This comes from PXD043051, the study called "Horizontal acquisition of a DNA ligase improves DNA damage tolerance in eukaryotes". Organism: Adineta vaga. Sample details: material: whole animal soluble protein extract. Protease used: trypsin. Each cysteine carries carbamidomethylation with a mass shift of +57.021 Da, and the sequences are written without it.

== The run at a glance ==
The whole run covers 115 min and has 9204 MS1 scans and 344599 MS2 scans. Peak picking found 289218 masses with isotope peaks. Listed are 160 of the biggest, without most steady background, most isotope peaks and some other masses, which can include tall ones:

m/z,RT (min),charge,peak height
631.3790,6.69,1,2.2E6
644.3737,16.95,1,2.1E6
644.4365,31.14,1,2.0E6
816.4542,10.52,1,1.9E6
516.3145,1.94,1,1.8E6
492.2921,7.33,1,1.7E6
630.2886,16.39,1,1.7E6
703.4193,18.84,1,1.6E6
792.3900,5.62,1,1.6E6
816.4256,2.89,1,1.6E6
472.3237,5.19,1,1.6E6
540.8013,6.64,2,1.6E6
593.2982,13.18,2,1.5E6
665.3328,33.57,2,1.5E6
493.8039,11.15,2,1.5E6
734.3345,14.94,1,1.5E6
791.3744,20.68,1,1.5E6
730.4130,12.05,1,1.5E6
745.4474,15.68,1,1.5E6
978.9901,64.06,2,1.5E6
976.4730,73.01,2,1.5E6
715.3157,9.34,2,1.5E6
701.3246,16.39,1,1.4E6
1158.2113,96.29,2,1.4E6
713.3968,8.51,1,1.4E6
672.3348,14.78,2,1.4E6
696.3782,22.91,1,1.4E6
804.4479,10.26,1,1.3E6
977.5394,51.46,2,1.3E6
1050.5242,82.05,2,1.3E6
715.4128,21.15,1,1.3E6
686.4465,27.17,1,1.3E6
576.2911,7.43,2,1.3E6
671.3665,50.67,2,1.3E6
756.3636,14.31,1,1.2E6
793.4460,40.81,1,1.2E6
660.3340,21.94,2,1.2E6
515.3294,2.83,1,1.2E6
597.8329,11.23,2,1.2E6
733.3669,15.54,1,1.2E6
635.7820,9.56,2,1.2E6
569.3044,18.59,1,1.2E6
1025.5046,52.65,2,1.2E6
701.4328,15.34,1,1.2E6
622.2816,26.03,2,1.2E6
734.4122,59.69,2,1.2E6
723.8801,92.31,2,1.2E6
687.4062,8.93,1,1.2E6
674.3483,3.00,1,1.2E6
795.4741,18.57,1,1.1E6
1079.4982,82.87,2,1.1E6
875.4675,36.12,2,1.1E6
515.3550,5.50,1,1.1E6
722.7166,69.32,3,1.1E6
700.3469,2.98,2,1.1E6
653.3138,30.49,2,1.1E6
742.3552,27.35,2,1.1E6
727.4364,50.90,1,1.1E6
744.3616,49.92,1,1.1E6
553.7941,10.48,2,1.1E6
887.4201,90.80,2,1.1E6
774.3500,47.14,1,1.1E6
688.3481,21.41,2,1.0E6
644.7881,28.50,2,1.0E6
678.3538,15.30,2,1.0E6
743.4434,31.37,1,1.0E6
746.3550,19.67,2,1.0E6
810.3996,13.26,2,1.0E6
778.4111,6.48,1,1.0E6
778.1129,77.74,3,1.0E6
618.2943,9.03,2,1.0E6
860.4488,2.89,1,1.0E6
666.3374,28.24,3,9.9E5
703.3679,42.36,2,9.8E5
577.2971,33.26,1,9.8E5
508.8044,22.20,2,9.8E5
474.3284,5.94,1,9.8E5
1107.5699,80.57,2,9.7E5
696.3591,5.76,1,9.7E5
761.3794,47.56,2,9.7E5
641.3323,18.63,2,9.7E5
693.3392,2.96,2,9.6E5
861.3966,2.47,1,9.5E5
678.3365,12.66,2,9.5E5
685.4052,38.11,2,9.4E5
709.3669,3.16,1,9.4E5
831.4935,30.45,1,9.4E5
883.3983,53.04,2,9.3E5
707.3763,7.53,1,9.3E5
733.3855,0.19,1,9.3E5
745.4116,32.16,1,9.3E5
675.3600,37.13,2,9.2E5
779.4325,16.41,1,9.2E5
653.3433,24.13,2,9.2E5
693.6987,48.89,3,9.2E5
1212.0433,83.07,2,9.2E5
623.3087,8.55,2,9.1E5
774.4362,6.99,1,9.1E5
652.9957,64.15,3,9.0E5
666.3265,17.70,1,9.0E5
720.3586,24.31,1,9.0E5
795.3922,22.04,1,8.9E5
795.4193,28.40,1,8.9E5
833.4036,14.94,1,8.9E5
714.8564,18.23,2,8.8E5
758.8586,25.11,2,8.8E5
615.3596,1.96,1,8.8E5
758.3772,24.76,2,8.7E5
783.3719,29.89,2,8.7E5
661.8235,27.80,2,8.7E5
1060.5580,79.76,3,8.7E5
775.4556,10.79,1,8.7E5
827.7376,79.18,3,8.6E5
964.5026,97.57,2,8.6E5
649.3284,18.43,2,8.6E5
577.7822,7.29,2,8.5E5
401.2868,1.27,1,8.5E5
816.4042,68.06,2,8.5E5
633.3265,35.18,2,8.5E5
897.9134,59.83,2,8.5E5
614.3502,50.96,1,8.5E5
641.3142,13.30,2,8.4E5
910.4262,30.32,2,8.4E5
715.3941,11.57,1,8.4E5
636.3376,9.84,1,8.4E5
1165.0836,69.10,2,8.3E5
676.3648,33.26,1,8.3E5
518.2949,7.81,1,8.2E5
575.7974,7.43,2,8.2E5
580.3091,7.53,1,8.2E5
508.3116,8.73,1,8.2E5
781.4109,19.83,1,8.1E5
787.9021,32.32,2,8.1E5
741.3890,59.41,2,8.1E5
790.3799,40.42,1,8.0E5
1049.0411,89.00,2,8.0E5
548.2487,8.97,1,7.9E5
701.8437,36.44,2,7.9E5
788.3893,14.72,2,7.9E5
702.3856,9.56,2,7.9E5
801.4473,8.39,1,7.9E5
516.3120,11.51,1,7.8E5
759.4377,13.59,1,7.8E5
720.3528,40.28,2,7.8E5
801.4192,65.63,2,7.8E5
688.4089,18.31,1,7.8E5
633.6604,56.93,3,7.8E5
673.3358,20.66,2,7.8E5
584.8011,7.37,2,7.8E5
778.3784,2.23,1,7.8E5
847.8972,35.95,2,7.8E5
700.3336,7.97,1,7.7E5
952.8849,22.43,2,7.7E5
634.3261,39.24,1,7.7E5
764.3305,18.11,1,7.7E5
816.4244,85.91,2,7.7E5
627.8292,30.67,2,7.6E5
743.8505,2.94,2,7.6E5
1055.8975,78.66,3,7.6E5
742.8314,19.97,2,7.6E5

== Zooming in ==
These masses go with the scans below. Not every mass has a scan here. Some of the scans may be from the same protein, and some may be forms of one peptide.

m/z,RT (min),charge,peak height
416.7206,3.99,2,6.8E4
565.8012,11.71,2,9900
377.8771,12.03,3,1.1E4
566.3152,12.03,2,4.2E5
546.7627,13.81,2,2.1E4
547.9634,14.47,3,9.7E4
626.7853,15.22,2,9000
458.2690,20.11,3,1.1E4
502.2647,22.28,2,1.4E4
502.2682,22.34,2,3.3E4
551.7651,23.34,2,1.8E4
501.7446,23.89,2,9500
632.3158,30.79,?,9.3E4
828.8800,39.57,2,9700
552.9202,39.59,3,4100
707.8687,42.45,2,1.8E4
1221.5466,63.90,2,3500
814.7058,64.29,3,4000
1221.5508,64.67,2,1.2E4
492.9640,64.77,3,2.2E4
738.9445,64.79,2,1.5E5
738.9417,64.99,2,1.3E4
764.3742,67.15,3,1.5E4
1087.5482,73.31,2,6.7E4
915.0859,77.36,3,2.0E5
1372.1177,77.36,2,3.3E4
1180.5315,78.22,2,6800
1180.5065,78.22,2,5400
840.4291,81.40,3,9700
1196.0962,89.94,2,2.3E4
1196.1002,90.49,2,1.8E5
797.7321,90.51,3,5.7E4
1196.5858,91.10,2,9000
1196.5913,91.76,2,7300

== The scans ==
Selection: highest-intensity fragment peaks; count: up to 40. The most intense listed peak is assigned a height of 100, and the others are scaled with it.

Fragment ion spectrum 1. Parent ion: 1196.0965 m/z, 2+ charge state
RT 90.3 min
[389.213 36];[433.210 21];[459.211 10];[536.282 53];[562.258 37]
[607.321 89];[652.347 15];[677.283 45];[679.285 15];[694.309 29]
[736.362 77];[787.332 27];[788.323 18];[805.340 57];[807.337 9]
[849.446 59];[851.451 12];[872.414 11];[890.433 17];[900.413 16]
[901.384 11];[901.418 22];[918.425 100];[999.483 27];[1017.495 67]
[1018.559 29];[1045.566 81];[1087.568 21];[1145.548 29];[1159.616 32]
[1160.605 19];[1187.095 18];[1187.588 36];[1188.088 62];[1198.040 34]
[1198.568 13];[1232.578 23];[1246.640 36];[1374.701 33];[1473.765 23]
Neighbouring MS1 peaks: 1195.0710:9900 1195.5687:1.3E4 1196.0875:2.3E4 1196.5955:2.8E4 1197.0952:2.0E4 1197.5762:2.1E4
Candidate sequences:
- SMTLEDQIVQSNPVLEAFGNAK: high
Interpreted peaks:
389.213  y4
433.210  b4
459.211  int(TLED)
536.282  y5
562.258  b5
607.321  y6
677.283  b6
736.362  y7
787.332  b7-H2O
788.323  b7-NH3
805.340  b7
849.446  y8
890.433  a8
900.413  b8-H2O
901.384  b8-NH3
918.425  b8
999.483  b9-H2O
1017.495  b9
1045.566  y10
1145.548  b10
1159.616  y11
1187.095  precursor-H2O++
1187.588  precursor-NH3++
1188.088  precursor-NH3++ iso1
1232.578  b11
1246.640  y12
1374.701  y13
1473.765  y14

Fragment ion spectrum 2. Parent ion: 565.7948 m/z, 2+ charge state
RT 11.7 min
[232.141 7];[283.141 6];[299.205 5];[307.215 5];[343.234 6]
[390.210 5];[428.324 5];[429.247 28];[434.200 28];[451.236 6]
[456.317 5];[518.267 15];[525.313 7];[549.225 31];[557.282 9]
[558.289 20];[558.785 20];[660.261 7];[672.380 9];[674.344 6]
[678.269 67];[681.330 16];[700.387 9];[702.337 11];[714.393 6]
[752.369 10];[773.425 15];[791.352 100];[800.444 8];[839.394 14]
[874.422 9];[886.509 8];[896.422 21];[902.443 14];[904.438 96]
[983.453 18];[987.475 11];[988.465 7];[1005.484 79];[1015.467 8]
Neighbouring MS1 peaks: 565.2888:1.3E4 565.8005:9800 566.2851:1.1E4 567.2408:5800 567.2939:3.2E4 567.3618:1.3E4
Candidate sequences:
- KQCWVPNAK: fairly high
Interpreted peaks:
429.247  y4
557.282  precursor-NH3++
674.344  a5
702.337  b5
714.393  y6
874.422  y7
896.422  b7-NH3

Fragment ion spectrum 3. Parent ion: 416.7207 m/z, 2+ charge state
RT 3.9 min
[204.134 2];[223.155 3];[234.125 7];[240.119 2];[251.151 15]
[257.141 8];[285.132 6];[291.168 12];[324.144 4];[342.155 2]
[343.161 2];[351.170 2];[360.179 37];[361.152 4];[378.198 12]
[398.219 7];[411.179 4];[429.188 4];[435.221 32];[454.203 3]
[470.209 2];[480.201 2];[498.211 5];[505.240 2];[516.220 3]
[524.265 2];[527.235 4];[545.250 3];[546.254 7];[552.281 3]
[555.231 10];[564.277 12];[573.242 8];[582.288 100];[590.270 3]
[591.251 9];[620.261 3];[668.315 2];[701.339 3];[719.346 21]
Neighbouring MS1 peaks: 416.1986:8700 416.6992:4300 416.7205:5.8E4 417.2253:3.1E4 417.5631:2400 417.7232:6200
Candidate sequences:
- IHFGSSGK: high
Interpreted peaks:
204.134  y2
223.155  a2
251.151  b2
257.141  int(HF-CO)
285.132  int(HF)
291.168  y3
342.155  int(HFG)
351.170  y7-H2O++
360.179  y7++
378.198  y4
398.219  b3
429.188  int(HFGS)
435.221  y5
524.265  b5-H2O
564.277  y6-H2O
582.288  y6
668.315  b7-H2O
701.339  y7-H2O
719.346  y7

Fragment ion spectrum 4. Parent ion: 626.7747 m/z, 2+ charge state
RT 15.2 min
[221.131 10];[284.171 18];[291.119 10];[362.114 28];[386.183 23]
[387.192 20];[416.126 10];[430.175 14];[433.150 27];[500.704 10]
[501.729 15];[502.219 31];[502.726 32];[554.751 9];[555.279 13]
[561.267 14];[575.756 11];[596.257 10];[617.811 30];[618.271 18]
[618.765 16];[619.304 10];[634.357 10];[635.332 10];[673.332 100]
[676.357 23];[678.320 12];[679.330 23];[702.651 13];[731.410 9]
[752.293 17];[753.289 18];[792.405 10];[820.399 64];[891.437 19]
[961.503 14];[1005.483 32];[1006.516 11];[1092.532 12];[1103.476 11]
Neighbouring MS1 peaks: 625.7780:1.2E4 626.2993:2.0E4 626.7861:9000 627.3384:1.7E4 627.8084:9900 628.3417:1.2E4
Candidate sequences:
- CSNAFPEYHK: high
Interpreted peaks:
284.171  y2
362.114  b3
416.126  b4-NH3
430.175  int(EYH)
433.150  b4
673.332  y5
820.399  y6
891.437  y7
1005.483  y8

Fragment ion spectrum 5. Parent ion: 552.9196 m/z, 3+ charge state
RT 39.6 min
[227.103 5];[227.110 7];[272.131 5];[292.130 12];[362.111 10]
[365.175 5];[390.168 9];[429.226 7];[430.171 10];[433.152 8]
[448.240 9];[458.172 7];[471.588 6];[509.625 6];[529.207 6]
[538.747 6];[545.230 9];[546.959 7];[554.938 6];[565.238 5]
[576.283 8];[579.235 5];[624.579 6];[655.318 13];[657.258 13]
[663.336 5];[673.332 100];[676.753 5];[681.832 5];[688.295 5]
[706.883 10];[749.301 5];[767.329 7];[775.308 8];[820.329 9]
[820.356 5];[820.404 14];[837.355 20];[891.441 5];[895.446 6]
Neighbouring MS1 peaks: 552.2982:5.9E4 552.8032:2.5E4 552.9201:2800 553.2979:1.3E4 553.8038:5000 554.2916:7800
Compared with scan 4, the neutral mass is about 404.20 Da heavier. Shared peaks include scan 4's y5, y6 and y7. Moved by the same mass: scan 4's b4 to 837.355 (b7 here).
Candidate sequences:
- YQLCSNAFPEYHK: high
Interpreted peaks:
227.103  int(PE)
292.130  b2
362.111  int(CSN)
390.168  int(PEY)
429.226  y3-H2O
430.171  int(EYH)
433.152  int(CSNA)
565.238  b4
576.283  y4
655.318  y5-H2O
673.332  y5
749.301  b6-NH3
820.329  b7-NH3
820.404  y6
837.355  b7
891.441  y7

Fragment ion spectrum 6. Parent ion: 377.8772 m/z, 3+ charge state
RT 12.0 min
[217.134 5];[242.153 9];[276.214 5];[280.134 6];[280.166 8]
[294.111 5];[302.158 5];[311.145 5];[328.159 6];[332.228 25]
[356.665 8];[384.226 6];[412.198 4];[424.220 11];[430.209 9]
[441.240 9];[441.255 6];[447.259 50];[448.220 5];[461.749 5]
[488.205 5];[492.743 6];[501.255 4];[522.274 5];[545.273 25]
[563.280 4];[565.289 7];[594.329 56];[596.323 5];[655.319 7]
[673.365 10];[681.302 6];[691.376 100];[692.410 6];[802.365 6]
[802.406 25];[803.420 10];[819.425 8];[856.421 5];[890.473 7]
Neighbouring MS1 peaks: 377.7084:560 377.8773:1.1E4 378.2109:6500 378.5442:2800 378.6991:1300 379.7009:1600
Candidate sequences:
- LQAQPFDGKK: high
Interpreted peaks:
242.153  b2
328.159  int(QAQ)
332.228  y3
424.220  b4-NH3
441.240  b4
447.259  y4
448.220  int(FDGK)
501.255  y9-NH3++
545.273  int(PFDGK)
594.329  y5
673.365  y6-H2O
691.376  y6
802.406  y7-NH3
819.425  y7
890.473  y8

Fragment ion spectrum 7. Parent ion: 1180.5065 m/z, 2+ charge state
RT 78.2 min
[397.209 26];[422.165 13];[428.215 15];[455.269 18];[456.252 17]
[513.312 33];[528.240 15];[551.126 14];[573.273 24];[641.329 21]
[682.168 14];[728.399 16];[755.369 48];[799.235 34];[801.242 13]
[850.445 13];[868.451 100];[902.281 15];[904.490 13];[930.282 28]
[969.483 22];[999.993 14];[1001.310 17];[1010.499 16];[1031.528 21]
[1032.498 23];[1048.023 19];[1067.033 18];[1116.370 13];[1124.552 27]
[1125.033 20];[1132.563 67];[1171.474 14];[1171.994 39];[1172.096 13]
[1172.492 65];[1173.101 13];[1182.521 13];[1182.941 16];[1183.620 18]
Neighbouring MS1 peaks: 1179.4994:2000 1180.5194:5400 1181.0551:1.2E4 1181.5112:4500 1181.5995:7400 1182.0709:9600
Candidate sequences:
- FTCCDDMANLTYLNDASVLH: fairly high
Interpreted peaks:
455.269  y4
551.126  int(CCDD)
641.329  y6
755.369  y7
799.235  b6
850.445  y8-H2O
868.451  y8
902.281  a7
930.282  b7
1001.310  b8
1031.528  y9
1132.563  y10
1171.994  precursor-NH3++
1172.492  precursor-NH3++ iso1

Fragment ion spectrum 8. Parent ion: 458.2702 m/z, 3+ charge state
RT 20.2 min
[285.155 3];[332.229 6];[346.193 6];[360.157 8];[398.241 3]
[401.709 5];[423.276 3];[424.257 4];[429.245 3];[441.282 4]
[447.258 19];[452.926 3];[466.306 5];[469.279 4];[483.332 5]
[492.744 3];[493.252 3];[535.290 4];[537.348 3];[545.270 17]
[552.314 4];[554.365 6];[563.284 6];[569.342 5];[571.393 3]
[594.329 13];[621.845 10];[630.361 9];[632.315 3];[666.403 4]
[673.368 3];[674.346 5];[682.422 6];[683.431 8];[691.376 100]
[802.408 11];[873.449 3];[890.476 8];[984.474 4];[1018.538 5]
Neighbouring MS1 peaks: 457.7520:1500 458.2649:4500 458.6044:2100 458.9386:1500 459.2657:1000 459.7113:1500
Against scan 6, the neutral mass is about 241.18 Da heavier. The peaks in common include that scan's y3, y4, y5, y6 and y8. Shifted by that mass: scan 6's b2 to 483.332 (b4 here), b4 to 682.422 (b6 here).
Candidate sequences:
- IKLQAQPFDGKK: high
Interpreted peaks:
332.229  y3
346.193  y6++
360.157  int(PFD)
401.709  y7-NH3++
429.245  y4-H2O
441.282  int(KLQA)
447.258  y4
466.306  b4-NH3
483.332  b4
537.348  b5-NH3
545.270  int(PFDGK)
554.365  b5
594.329  y5
621.845  y11-NH3++
630.361  y11++
673.368  y6-H2O
674.346  y6-NH3
682.422  b6
691.376  y6
802.408  y7-NH3
873.449  y8-NH3
890.476  y8
1018.538  y9

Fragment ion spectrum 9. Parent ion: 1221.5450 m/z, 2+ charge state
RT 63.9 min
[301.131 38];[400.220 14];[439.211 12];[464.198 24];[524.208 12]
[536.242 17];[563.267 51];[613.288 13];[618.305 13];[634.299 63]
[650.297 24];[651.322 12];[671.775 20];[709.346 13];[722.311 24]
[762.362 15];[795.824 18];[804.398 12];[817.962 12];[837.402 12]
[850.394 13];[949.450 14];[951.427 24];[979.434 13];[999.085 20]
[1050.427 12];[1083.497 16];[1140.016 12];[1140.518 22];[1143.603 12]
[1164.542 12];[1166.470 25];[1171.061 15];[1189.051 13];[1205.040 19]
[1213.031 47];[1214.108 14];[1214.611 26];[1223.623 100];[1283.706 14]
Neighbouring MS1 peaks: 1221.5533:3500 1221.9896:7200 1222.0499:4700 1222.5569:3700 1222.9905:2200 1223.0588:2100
Candidate sequences:
- YHYVAQGMLTIDNVDDAEEMK: high
Interpreted peaks:
301.131  b2
464.198  b3
536.242  y4
563.267  b4
634.299  b5
722.311  y6
762.362  b6
1050.427  y9
1140.016  y20++
1140.518  y20++ iso1
1164.542  b10
1213.031  precursor-NH3++

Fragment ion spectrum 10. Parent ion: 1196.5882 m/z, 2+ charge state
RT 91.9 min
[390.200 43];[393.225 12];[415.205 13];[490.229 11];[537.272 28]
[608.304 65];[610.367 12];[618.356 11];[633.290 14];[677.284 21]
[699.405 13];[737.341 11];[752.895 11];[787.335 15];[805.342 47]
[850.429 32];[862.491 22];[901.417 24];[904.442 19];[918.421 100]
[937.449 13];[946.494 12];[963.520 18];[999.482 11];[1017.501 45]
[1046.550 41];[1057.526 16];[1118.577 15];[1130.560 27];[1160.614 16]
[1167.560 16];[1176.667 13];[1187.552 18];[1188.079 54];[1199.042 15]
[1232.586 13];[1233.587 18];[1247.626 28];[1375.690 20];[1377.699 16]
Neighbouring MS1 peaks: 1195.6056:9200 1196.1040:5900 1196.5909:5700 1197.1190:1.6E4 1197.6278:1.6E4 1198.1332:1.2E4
Against scan 1, the neutral mass is about 0.98 Da heavier. Recurring here: scan 1's b6, b7, b8, b9 and b11. Moved by the same mass: that scan's y4 to 390.200, y5 to 537.272, y6 to 608.304, y7 to 737.341, y8 to 850.429.
Candidate sequences:
- SMTLEDQIVQSNPVLEAFGN(+0.98)AK: fairly high
Interpreted peaks:
390.200  y4
415.205  b4-H2O
537.272  y5
608.304  y6
677.284  b6
737.341  y7
787.335  b7-H2O
805.342  b7
850.429  y8
918.421  b8
999.482  b9-H2O
1017.501  b9
1046.550  y10
1160.614  y11
1188.079  precursor-NH3++
1232.586  b11
1233.587  b11 iso1
1247.626  y12
1375.690  y13

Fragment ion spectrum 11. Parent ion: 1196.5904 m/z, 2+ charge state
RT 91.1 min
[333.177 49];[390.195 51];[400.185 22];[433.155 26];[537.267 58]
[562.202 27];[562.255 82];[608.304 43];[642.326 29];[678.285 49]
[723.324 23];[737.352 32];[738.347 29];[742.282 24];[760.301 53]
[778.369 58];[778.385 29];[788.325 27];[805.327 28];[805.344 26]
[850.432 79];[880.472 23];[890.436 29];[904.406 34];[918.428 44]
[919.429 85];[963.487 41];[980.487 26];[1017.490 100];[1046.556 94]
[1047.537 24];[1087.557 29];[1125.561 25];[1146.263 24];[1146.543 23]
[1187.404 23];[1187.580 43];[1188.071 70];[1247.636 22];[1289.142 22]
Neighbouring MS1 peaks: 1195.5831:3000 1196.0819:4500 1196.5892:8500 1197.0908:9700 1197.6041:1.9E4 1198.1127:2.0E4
Same precursor as scan 10. The peaks in common include scan 10's b9, y4, y5, y6, y7, y8, y10 and y12.
Candidate sequences:
- SMTLEDQIVQSNPVLEAFGN(+0.98)AK: medium
Interpreted peaks:
333.177  y3
390.195  y4
537.267  y5
562.255  b5
608.304  y6
737.352  y7
788.325  b7-NH3
805.344  b7
850.432  y8
890.436  a8
918.428  b8
980.487  y18++
1017.490  b9
1046.556  y10
1087.557  y20++
1187.580  precursor-H2O++
1188.071  precursor-NH3++
1247.636  y12

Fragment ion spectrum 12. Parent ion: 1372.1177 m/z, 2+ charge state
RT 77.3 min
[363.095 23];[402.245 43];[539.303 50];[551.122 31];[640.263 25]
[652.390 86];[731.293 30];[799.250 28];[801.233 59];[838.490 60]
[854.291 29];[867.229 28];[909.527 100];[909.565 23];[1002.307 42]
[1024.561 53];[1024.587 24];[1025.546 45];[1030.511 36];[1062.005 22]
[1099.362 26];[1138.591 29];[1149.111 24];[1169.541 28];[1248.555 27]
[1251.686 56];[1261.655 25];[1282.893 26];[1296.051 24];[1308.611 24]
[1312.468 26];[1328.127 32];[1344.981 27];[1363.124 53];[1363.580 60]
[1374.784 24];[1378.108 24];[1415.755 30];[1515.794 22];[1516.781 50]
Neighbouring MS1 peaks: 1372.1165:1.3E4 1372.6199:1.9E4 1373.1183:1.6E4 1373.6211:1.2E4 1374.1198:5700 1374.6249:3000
Against scan 7, this peptide measures about 383.22 Da heavier. Recurring here: that scan's b6. Moved by the same mass: that scan's y4 to 838.490 (y7 here), y6 to 1024.561 (y9 here), y7 to 1138.591 (y10 here), y8 to 1251.686 (y11 here), y10 to 1515.794 (y13 here).
Candidate sequences:
- FTCCDDMANLTYLNDASVLHNLR: high
Interpreted peaks:
402.245  y3
539.303  y4
551.122  int(CCDD)
652.390  y5
799.250  b6
838.490  y7
909.527  y8
1024.561  y9
1030.511  y18++
1138.591  y10
1251.686  y11
1312.468  b11-NH3
1363.124  precursor-H2O++
1363.580  precursor-NH3++
1515.794  y13

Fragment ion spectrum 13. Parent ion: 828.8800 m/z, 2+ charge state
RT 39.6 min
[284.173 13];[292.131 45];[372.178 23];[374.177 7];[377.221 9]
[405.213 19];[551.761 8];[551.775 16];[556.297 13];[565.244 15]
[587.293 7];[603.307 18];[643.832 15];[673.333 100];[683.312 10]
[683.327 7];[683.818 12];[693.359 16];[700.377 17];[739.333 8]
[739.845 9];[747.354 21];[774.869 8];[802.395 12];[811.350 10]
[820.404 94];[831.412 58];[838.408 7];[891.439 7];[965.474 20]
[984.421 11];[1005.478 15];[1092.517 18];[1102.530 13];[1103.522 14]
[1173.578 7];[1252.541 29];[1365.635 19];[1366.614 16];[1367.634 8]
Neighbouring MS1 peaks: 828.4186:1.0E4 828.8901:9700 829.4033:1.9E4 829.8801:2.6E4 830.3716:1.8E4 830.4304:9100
Same neutral mass as scan 5, in a different charge state and at about the same time. Recurring here: that scan's b2, b4, y5, y6 and y7.
Candidate sequences:
- YQLCSNAFPEYHK: high
Interpreted peaks:
284.173  y2
292.131  b2
377.221  a3
405.213  b3
565.244  b4
673.333  y5
683.312  y11++
683.818  y11++ iso1
747.354  y12++
802.395  y6-H2O
820.404  y6
891.439  y7
984.421  b8
1005.478  y8
1092.517  y9
1252.541  y10
1365.635  y11

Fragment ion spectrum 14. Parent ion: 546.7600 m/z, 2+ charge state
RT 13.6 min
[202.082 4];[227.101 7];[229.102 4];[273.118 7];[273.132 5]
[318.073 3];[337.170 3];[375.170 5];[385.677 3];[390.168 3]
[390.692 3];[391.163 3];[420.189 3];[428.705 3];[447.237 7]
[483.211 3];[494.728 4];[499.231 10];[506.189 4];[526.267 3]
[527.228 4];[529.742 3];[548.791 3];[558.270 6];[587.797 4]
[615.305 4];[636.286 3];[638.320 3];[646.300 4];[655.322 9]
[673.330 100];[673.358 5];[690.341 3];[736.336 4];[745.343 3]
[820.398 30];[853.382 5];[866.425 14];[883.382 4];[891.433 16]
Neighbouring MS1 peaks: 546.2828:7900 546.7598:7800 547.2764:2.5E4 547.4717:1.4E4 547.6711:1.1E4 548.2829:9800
Compared with scan 4, the neutral mass is about 160.03 Da lighter. The peaks in common include that scan's y5, y6 and y7. Moved by the same mass: that scan's b3 to 202.082 (b2 here), b4 to 273.118 (b3 here).
Candidate sequences:
- SNAFPEYHK: high
Interpreted peaks:
202.082  b2
227.101  int(PE)
273.118  b3
337.170  y5++
390.168  int(PEY)
420.189  b4
447.237  y3
494.728  y8-NH3++
499.231  b5-H2O
527.228  int(PEYH)
558.270  y4-H2O
655.322  y5-H2O
673.330  y5
820.398  y6
891.433  y7

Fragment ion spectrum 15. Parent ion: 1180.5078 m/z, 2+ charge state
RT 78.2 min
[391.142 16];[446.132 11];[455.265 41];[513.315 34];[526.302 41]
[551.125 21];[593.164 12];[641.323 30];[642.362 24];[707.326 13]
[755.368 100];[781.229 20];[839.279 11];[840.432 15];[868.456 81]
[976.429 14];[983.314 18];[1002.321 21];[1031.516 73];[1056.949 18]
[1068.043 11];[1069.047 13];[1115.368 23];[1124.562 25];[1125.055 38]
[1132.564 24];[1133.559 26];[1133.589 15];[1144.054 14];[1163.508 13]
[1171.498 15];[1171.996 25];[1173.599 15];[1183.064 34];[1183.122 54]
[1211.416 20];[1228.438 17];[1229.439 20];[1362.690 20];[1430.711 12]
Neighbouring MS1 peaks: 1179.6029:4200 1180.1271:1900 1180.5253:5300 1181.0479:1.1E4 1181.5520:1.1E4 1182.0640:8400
Same precursor as scan 7 and at about the same time. The peaks in common include that scan's y4, y6, y7, y8, y9 and y10.
Candidate sequences:
- FTCCDDMANLTYLNDASVLH: high
Interpreted peaks:
391.142  b3-H2O
455.265  y4
526.302  y5
551.125  int(CCDD)
641.323  y6
755.368  y7
781.229  b6-H2O
868.456  y8
976.429  y17++
983.314  b8-H2O
1031.516  y9
1115.368  b9
1132.564  y10
1133.559  y10 iso1
1171.498  precursor-H2O++
1171.996  precursor-NH3++
1211.416  b10-NH3
1228.438  b10
1229.439  b10 iso1
1430.711  y13

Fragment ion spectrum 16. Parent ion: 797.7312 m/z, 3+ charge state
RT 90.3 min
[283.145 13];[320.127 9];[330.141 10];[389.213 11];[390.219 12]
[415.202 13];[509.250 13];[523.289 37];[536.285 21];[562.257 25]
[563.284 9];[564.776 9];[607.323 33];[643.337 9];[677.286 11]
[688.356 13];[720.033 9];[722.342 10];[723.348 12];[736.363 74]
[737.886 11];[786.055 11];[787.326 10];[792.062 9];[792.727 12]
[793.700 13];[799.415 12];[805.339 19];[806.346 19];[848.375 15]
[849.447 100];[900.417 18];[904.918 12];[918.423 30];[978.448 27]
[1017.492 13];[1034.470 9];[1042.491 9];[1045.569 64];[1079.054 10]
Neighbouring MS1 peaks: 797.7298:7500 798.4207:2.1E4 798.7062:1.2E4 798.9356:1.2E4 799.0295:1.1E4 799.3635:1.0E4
Same neutral mass as scan 1, in a different charge state and at about the same time. The peaks in common include scan 1's b8, b9, y4, y5, y6, y7, y8 and y10.
Candidate sequences:
- SMTLEDQIVQSNPVLEAFGNAK: high
Interpreted peaks:
320.127  b3
330.141  int(QSN)
389.213  y4
415.202  b4-H2O
523.289  y10++
536.285  y5
562.257  b5
607.323  y6
677.286  b6
736.363  y7
787.326  b7-H2O
792.062  precursor-NH3+++
805.339  b7
806.346  b7 iso1
849.447  y8
900.417  b8-H2O
918.423  b8
1017.492  b9
1045.569  y10

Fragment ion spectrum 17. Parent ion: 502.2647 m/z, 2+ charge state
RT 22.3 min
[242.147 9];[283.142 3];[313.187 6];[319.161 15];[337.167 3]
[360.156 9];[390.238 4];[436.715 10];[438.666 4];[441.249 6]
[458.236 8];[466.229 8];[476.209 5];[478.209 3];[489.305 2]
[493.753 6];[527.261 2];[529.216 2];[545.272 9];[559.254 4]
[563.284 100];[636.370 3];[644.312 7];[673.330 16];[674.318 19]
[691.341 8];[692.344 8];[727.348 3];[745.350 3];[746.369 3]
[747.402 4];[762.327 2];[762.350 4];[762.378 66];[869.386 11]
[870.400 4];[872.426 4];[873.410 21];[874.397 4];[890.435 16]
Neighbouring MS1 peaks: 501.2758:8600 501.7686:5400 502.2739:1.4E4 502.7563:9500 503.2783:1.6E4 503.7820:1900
Compared with scan 6, the neutral mass is about 128.09 Da lighter. Shared peaks include scan 6's b2 and b4. Shifted by that mass: scan 6's y4 to 319.161 (y3 here), y5 to 466.229 (y4 here), y6 to 563.284 (y5 here), y7 to 691.341 (y6 here), y8 to 762.378 (y7 here).
Candidate sequences:
- LQAQPFDGK: high
Interpreted peaks:
242.147  b2
313.187  b3
319.161  y3
337.167  y6-H2O++
360.156  int(PFD)
436.715  y8-H2O++
441.249  b4
466.229  y4
493.753  precursor-NH3++
545.272  y5-H2O
563.284  y5
673.330  y6-H2O
674.318  y6-NH3
691.341  y6
745.350  y7-NH3
762.378  y7
872.426  y8-H2O
873.410  y8-NH3
890.435  y8

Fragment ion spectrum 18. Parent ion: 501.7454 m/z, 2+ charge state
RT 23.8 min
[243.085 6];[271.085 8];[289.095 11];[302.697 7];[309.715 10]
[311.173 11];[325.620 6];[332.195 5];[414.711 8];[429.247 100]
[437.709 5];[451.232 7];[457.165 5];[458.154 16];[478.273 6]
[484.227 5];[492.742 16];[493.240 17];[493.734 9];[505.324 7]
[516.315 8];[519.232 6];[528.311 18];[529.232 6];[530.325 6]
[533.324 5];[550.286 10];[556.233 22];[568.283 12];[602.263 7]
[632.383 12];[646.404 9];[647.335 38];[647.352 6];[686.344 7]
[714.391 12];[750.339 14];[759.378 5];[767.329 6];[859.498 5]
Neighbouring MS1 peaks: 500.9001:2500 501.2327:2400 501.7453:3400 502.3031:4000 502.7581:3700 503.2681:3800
Candidate sequences:
- QCWVPNAK: high
Interpreted peaks:
271.085  b2-H2O
289.095  b2
311.173  int(VPN)
332.195  y3
429.247  y4
437.709  y7++
457.165  b3-H2O
458.154  b3-NH3
492.742  precursor-H2O++
493.240  precursor-NH3++
528.311  y5
556.233  b4-H2O
714.391  y6
767.329  b6-H2O

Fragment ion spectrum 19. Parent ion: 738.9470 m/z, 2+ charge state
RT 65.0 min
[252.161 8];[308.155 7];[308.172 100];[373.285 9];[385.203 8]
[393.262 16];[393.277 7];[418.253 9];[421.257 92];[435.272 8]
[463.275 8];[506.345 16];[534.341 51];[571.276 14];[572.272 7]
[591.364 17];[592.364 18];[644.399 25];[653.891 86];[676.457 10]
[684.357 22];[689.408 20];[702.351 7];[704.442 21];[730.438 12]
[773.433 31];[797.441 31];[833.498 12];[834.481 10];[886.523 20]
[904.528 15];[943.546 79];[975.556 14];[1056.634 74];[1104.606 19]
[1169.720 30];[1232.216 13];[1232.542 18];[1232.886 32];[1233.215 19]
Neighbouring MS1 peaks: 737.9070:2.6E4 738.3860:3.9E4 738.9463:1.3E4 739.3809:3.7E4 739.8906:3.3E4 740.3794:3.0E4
Candidate sequences:
- VAHLLGIEAAELIK: high
Interpreted peaks:
308.172  b3
373.285  y3
393.262  a4
421.257  b4
435.272  int(AHLL)
463.275  y9-H2O++
506.345  a5
534.341  b5
591.364  b6
644.399  y6
653.891  y12++
689.408  y13++
704.442  b7
730.438  precursor-NH3++
773.433  y7
833.498  b8
886.523  y8
904.528  b9
943.546  y9
975.556  b10
1056.634  y10
1104.606  b11
1169.720  y11

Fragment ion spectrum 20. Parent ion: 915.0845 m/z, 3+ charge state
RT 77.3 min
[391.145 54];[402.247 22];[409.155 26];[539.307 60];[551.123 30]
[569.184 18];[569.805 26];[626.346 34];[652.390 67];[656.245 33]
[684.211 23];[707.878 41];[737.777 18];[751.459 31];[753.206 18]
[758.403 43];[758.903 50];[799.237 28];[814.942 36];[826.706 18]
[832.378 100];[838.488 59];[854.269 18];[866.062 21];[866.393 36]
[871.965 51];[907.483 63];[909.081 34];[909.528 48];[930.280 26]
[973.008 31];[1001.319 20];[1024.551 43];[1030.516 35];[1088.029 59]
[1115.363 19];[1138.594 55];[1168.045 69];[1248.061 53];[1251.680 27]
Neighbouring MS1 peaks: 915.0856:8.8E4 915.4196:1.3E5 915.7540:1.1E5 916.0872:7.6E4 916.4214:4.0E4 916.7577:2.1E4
Same neutral mass as scan 12, in a different charge state and at about the same time. Shared peaks include scan 12's y4, y5, y7, y8, y9, y10, y11 and y18++.
Candidate sequences:
- FTCCDDMANLTYLNDASVLHNLR: high
Interpreted peaks:
391.145  b3-H2O
402.247  y3
409.155  b3
539.307  y4
551.123  int(CCDD)
569.184  b4
569.805  y10++
626.346  y11++
652.390  y5
684.211  b5
707.878  y12++
751.459  y6
758.403  y13++
758.903  y13++ iso1
799.237  b6
814.942  y14++
832.378  y21+++
838.488  y7
866.062  y22+++
866.393  y22+++ iso1
871.965  y15++
907.483  y16++
909.081  precursor-H2O+++
909.528  y8
930.280  b7
973.008  y17++
1001.319  b8
1024.551  y9
1030.516  y18++
1088.029  y19++
1115.363  b9
1138.594  y10
1168.045  y20++
1248.061  y21++
1251.680  y11

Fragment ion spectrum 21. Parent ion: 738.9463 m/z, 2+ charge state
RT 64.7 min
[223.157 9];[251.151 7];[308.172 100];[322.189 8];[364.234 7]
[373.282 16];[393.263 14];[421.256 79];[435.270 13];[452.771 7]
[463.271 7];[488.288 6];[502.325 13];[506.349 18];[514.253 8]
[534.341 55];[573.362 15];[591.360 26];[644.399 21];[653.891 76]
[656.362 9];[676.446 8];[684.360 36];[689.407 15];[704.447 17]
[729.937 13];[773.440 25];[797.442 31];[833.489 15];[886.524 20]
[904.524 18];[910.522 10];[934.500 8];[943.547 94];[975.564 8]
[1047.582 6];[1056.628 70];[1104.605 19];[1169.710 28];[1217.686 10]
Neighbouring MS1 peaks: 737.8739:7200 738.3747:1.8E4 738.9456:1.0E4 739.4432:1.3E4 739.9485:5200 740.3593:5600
Same precursor as scan 19 and at about the same time. The peaks in common include that scan's y6, y7, y8, y9, y10, y11, y12++ and y13++.
Candidate sequences:
- VAHLLGIEAAELIK: high
Interpreted peaks:
223.157  int(HL-CO)
251.151  int(HL)
308.172  b3
322.189  int(AHL)
364.234  int(HLL)
373.282  y3
393.263  a4
421.256  b4
435.270  int(AHLL)
452.771  b9++
463.271  y9-H2O++
488.288  b10++
502.325  y4
506.349  a5
534.341  b5
573.362  y5
591.360  b6
644.399  y6
653.891  y12++
689.407  y13++
704.447  b7
729.937  precursor-H2O++
773.440  y7
833.489  b8
886.524  y8
904.524  b9
943.547  y9
975.564  b10
1056.628  y10
1104.605  b11
1169.710  y11
1217.686  b12

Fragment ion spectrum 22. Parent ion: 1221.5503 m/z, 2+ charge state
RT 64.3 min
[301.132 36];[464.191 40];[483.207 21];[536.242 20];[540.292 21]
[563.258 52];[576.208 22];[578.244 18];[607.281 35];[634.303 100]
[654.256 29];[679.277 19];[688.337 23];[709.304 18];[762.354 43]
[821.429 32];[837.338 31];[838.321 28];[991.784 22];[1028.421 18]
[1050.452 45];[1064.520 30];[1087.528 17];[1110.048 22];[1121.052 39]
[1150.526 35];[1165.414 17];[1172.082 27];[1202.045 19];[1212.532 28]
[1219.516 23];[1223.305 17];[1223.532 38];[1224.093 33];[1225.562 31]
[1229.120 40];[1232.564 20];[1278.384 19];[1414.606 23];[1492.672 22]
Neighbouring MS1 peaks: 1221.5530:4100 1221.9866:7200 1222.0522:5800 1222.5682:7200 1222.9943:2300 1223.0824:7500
The same precursor as scan 9 and at about the same time. The peaks in common include that scan's b2, b3, b4, b5, b6 and y4.
Candidate sequences:
- YHYVAQGMLTIDNVDDAEEMK: high
Interpreted peaks:
301.132  b2
464.191  b3
536.242  y4
563.258  b4
607.281  y5
634.303  b5
688.337  b12-NH3++
762.354  b6
837.338  y7
1050.452  y9
1212.532  precursor-H2O++
1492.672  y13

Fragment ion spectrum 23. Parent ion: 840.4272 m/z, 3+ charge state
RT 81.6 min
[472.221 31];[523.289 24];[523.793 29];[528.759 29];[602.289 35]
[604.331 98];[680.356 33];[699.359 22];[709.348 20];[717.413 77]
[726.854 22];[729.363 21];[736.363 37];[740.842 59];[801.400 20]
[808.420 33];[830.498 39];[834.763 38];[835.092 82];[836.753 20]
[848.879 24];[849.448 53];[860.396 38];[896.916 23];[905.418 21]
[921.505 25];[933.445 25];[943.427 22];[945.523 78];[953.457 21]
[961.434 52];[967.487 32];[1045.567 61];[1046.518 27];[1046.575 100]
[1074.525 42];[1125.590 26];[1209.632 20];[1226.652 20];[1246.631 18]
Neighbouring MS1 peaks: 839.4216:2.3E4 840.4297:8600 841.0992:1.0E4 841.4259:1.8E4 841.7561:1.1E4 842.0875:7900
Compared with scan 1, the neutral mass is about 128.08 Da heavier. Recurring here: that scan's y7, y8, y10 and y12. Shifted by that mass: that scan's b8 to 1046.518 (b9 here).
Candidate sequences:
- KSMTLEDQIVQSNPVLEAFGNAK: fairly high
Interpreted peaks:
523.289  y10++
523.793  y10++ iso1
736.363  y7
834.763  precursor-NH3+++
835.092  precursor-NH3+++ iso1
849.448  y8
933.445  b8
1045.567  y10
1046.518  b9
1246.631  y12

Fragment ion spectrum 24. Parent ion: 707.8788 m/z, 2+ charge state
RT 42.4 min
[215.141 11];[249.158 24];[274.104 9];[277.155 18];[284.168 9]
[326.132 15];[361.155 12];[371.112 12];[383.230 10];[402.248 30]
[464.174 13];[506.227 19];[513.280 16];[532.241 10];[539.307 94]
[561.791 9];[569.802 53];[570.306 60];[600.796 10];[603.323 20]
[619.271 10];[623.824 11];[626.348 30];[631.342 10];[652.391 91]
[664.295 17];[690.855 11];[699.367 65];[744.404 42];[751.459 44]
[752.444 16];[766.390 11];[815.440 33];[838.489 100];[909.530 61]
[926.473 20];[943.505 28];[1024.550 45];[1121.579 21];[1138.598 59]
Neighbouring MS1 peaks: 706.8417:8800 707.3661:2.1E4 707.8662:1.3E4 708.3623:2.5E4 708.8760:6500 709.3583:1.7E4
Against scan 12, the neutral mass is about 1328.48 Da lighter. Shared peaks include scan 12's y3, y4, y5, y7, y8, y9 and y10.
Candidate sequences:
- YLNDASVLHNLR: high
Interpreted peaks:
249.158  a2
274.104  int(DAS)
277.155  b2
402.248  y3
506.227  b4
539.307  y4
569.802  y10++
570.306  y10++ iso1
626.348  y11++
652.391  y5
664.295  b6
699.367  precursor-NH3++
751.459  y6
838.489  y7
909.530  y8
1024.550  y9
1121.579  y10-NH3
1138.598  y10

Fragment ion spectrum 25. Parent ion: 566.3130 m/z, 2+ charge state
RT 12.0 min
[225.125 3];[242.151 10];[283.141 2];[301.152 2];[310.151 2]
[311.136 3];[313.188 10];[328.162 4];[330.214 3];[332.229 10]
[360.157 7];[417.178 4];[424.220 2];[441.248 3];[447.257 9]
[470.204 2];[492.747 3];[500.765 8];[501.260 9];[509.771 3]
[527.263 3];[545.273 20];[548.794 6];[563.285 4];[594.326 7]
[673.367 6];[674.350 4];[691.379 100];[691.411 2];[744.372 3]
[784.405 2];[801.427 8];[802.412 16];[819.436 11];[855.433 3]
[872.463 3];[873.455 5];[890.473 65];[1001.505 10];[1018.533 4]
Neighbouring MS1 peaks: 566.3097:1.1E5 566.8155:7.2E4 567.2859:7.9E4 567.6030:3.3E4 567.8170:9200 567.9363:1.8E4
Same neutral mass as scan 6, at another charge and at about the same time. Recurring here: scan 6's b2, b4, y3, y4, y5, y6, y7 and y8.
Candidate sequences:
- LQAQPFDGKK: high
Interpreted peaks:
225.125  b2-NH3
242.151  b2
301.152  int(DGK)
313.188  b3
328.162  int(QAQ)
332.229  y3
360.157  int(PFD)
417.178  int(PFDG)
424.220  b4-NH3
441.248  b4
447.257  y4
500.765  y9-H2O++
501.260  y9-NH3++
509.771  y9++
545.273  int(PFDGK)
594.326  y5
673.367  y6-H2O
674.350  y6-NH3
691.379  y6
801.427  y7-H2O
802.412  y7-NH3
819.436  y7
872.463  y8-H2O
873.455  y8-NH3
890.473  y8
1001.505  y9-NH3
1018.533  y9

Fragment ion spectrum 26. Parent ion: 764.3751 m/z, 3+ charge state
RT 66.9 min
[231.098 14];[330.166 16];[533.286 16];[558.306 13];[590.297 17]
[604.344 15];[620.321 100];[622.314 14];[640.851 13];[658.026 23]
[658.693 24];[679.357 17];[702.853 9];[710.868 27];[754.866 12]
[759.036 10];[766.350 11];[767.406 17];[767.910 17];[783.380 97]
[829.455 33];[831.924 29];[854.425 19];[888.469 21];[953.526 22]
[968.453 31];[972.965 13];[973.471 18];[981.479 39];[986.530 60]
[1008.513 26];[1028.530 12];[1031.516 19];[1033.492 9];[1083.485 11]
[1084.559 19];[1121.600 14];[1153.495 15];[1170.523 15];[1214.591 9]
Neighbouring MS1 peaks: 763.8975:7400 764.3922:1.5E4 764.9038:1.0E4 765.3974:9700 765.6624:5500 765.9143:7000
Candidate sequences:
- TEVPPHLYAISDNAYSNMLR: high
Interpreted peaks:
231.098  b2
330.166  b3
533.286  y4
620.321  y5
679.357  int(PPHLYA)
754.866  b14++
766.350  y6-NH3
783.380  y6
854.425  y7
968.453  y8
972.965  y17-NH3++
973.471  y17-NH3++ iso1
981.479  y17++
1008.513  b9
1083.485  y9
1121.600  b10
1153.495  y10-NH3
1170.523  y10

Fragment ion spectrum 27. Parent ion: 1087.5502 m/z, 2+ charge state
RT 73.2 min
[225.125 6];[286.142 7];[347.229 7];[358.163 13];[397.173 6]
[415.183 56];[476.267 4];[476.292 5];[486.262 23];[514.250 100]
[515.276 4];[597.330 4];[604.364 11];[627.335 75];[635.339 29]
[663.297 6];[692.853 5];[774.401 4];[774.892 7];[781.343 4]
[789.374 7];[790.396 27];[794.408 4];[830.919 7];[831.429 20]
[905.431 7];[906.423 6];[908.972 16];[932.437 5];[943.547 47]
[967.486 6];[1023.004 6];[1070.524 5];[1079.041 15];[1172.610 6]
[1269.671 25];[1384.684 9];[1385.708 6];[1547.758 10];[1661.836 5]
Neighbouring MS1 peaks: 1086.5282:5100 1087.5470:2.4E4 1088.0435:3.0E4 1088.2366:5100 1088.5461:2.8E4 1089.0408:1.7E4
Candidate sequences:
- (+27.99)-SIEGIVYDPNDPELKESLK: medium
- (+27.99)-SIEGVIYDPNDPELKESLK: very low
- S(+27.99)IEGIVYDPNDPELKESLK: very low
Interpreted peaks (first sequence):
347.229  y3
358.163  b3
397.173  b4-H2O
415.183  b4
476.267  y4
604.364  y5
627.335  b6
635.339  y11++
692.853  y12++
790.396  b7
905.431  b8
908.972  y16++
943.547  y8
1079.041  precursor-NH3++
1172.610  y10
1269.671  y11
1384.684  y12
1547.758  y13

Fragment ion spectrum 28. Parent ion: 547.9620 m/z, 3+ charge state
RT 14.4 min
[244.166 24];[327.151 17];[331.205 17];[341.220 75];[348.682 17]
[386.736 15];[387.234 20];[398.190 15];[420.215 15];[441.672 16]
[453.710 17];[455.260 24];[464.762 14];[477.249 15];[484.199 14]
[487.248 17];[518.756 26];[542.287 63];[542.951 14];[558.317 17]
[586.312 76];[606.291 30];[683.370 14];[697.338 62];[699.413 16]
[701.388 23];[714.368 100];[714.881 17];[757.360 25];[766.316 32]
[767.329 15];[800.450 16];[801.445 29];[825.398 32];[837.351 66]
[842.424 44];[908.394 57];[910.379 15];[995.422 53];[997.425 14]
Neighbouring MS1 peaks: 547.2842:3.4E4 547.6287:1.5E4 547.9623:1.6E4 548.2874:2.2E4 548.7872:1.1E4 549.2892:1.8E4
Candidate sequences:
- TLKKDDVQQMNPPK: high
Interpreted peaks:
244.166  y2
341.220  y3
455.260  y4
464.762  b8++
542.287  precursor-NH3+++
586.312  y5
683.370  b6-H2O
697.338  y6-NH3
701.388  b6
714.368  y6
800.450  b7
825.398  y7-NH3
842.424  y7

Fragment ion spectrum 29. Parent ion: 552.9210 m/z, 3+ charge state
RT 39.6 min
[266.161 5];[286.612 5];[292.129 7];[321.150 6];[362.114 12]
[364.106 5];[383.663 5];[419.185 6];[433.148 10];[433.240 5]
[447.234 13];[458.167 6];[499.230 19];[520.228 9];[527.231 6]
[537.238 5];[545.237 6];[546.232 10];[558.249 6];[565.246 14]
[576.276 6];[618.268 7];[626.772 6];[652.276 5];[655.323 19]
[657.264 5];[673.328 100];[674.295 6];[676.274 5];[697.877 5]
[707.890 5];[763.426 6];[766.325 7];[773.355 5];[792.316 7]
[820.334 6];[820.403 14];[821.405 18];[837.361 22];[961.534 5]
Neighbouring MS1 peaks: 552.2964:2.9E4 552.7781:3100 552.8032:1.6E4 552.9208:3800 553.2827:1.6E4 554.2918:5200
Same precursor as scan 5 and at about the same time. The peaks in common include that scan's b2, b4, b7, y4, y5 and y6.
Candidate sequences:
- YQLCSNAFPEYHK: high
Interpreted peaks:
266.161  y2-H2O
292.129  b2
362.114  int(CSN)
433.148  int(CSNA)
447.234  y3
537.238  int(FPEY)
565.246  b4
576.276  y4
618.268  y10-NH3++
626.772  y10++
652.276  b5
655.323  y5-H2O
673.328  y5
766.325  b6
820.334  b7-NH3
820.403  y6
837.361  b7

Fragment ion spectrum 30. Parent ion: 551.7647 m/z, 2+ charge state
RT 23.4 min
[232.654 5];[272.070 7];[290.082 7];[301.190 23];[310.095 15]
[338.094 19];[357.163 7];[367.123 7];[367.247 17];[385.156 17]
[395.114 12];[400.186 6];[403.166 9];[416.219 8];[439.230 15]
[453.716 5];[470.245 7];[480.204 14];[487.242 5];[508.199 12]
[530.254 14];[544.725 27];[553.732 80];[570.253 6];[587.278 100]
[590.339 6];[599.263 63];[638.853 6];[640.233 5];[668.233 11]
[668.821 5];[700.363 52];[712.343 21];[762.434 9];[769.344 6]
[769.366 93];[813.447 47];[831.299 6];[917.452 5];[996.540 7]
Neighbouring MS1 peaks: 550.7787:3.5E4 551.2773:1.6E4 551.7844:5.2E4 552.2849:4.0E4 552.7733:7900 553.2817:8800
Candidate sequences:
- ECLIGNDPGK: high
Interpreted peaks:
272.070  b2-H2O
290.082  b2
301.190  y3
385.156  b3-H2O
403.166  b3
416.219  y4
487.242  y9++
530.254  y5
570.253  y6-NH3
587.278  y6
700.363  y7
813.447  y8

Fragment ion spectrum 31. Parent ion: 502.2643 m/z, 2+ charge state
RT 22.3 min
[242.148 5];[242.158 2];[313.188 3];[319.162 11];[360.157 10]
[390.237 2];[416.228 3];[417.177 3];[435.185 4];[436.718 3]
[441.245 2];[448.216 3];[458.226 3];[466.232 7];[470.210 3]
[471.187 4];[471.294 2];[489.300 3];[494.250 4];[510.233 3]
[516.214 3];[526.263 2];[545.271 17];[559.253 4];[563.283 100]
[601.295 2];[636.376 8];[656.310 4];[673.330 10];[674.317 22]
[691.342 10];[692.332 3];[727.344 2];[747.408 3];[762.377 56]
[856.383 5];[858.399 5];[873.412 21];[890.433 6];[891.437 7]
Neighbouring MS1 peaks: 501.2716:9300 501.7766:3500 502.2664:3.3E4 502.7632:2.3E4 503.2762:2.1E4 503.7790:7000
Same precursor as scan 17 and at about the same time. The peaks in common include that scan's b3, b4, y3, y4, y5, y6, y7 and y8.
Candidate sequences:
- LQAQPFDGK: high
Interpreted peaks:
242.148  b2
313.188  b3
319.162  y3
360.157  int(PFD)
417.177  int(PFDG)
436.718  y8-H2O++
441.245  b4
448.216  y4-H2O
466.232  y4
545.271  y5-H2O
563.283  y5
673.330  y6-H2O
674.317  y6-NH3
691.342  y6
762.377  y7
873.412  y8-NH3
890.433  y8

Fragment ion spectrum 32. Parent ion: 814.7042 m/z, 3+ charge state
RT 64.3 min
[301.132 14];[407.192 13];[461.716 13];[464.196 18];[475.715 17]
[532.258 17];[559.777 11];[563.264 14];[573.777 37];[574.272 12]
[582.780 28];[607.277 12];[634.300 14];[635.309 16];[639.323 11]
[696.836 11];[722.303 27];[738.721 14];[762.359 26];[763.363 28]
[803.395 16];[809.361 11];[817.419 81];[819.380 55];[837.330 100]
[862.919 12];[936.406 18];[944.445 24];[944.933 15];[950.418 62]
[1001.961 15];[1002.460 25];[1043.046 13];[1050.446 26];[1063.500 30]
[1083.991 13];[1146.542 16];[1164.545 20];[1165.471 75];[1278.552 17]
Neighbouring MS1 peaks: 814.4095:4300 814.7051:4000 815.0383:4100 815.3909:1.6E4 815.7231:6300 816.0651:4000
Same neutral mass as scan 22, in a different charge state and at about the same time. Recurring here: that scan's b2, b3, b4, b5, b6, y5, y7 and y9.
Candidate sequences:
- YHYVAQGMLTIDNVDDAEEMK: high
Interpreted peaks:
301.132  b2
407.192  y3
464.196  b3
475.715  b8++
532.258  b9++
563.264  b4
573.777  b10-H2O++
574.272  b10-NH3++
582.780  b10++
607.277  y5
634.300  b5
639.323  b11++
696.836  b12++
722.303  y6
762.359  b6
803.395  b14++
819.380  b7
837.330  y7
936.406  y8
944.933  b17-H2O++
950.418  b8
1050.446  y9
1063.500  b9
1146.542  b10-H2O
1164.545  b10
1165.471  y10
1278.552  y11

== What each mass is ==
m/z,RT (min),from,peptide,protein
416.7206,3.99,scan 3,IHFGSSGK,Myosin heavy chain (A0A814BX04)
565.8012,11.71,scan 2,KQCWVPNAK,Myosin heavy chain (A0A814BX04)
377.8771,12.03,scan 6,LQAQPFDGKK,Myosin heavy chain (A0A814BX04)
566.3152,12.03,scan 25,LQAQPFDGKK,Myosin heavy chain (A0A814BX04)
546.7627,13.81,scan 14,SNAFPEYHK,Myosin heavy chain (A0A814BX04)
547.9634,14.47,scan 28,TLKKDDVQQMNPPK,Myosin heavy chain (A0A814BX04)
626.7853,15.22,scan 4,CSNAFPEYHK,Myosin heavy chain (A0A814BX04)
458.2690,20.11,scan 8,IKLQAQPFDGKK,Myosin heavy chain (A0A814BX04)
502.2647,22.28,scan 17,LQAQPFDGK,Myosin heavy chain (A0A814BX04)
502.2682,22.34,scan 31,LQAQPFDGK,Myosin heavy chain (A0A814BX04)
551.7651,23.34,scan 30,ECLIGNDPGK,Myosin heavy chain (A0A814BX04)
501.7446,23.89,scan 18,QCWVPNAK,Myosin heavy chain (A0A814BX04)
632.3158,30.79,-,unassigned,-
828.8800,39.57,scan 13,YQLCSNAFPEYHK,Myosin heavy chain (A0A814BX04)
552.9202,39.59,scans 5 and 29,YQLCSNAFPEYHK,Myosin heavy chain (A0A814BX04)
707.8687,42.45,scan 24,YLNDASVLHNLR,Myosin heavy chain (A0A814BX04)
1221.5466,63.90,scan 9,YHYVAQGMLTIDNVDDAEEMK,Myosin heavy chain (A0A814BX04)
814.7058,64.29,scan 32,YHYVAQGMLTIDNVDDAEEMK,Myosin heavy chain (A0A814BX04)
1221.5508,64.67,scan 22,YHYVAQGMLTIDNVDDAEEMK,Myosin heavy chain (A0A814BX04)
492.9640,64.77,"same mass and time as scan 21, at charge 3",VAHLLGIEAAELIK,Myosin heavy chain (A0A814BX04)
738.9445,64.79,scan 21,VAHLLGIEAAELIK,Myosin heavy chain (A0A814BX04)
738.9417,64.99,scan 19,VAHLLGIEAAELIK,Myosin heavy chain (A0A814BX04)
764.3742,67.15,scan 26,TEVPPHLYAISDNAYSNMLR,Myosin heavy chain (A0A814BX04)
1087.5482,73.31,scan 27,(+27.99)-SIEGIVYDPNDPELKESLK (uncertain),"Myosin heavy chain (A0A814BX04), if the peptide is right"
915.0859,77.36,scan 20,FTCCDDMANLTYLNDASVLHNLR,Myosin heavy chain (A0A814BX04)
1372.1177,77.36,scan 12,FTCCDDMANLTYLNDASVLHNLR,Myosin heavy chain (A0A814BX04)
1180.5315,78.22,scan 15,FTCCDDMANLTYLNDASVLH,Myosin heavy chain (A0A814BX04)
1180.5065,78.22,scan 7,FTCCDDMANLTYLNDASVLH,Myosin heavy chain (A0A814BX04)
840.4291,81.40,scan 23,KSMTLEDQIVQSNPVLEAFGNAK,Myosin heavy chain (A0A814BX04)
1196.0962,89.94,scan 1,SMTLEDQIVQSNPVLEAFGNAK,Myosin heavy chain (A0A814BX04)
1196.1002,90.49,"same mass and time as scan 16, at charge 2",SMTLEDQIVQSNPVLEAFGNAK,Myosin heavy chain (A0A814BX04)
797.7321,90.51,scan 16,SMTLEDQIVQSNPVLEAFGNAK,Myosin heavy chain (A0A814BX04)
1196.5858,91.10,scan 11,SMTLEDQIVQSNPVLEAFGN(+0.98)AK (uncertain),"Myosin heavy chain (A0A814BX04), if the peptide is right"
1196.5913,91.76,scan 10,SMTLEDQIVQSNPVLEAFGN(+0.98)AK,Myosin heavy chain (A0A814BX04)

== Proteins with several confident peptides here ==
- Scans 1, 2, 3, 4, 5, 6, 7, 8, 9, 10, 12, 13, 14, 15, 16, 17, 18, 19, 20, 21, 22, 23, 24, 25, 26, 28, 29, 30, 31 and 32: 19 peptides of Myosin heavy chain (EDS130_LOCUS11407, A0A814BX04, Adineta ricciae). These scans cover residues 30-49, 76-112, 154-173, 216-238, 254-261, 291-334 and 388-401 of its 1960 residues. Scans 11 and 27 may belong here too.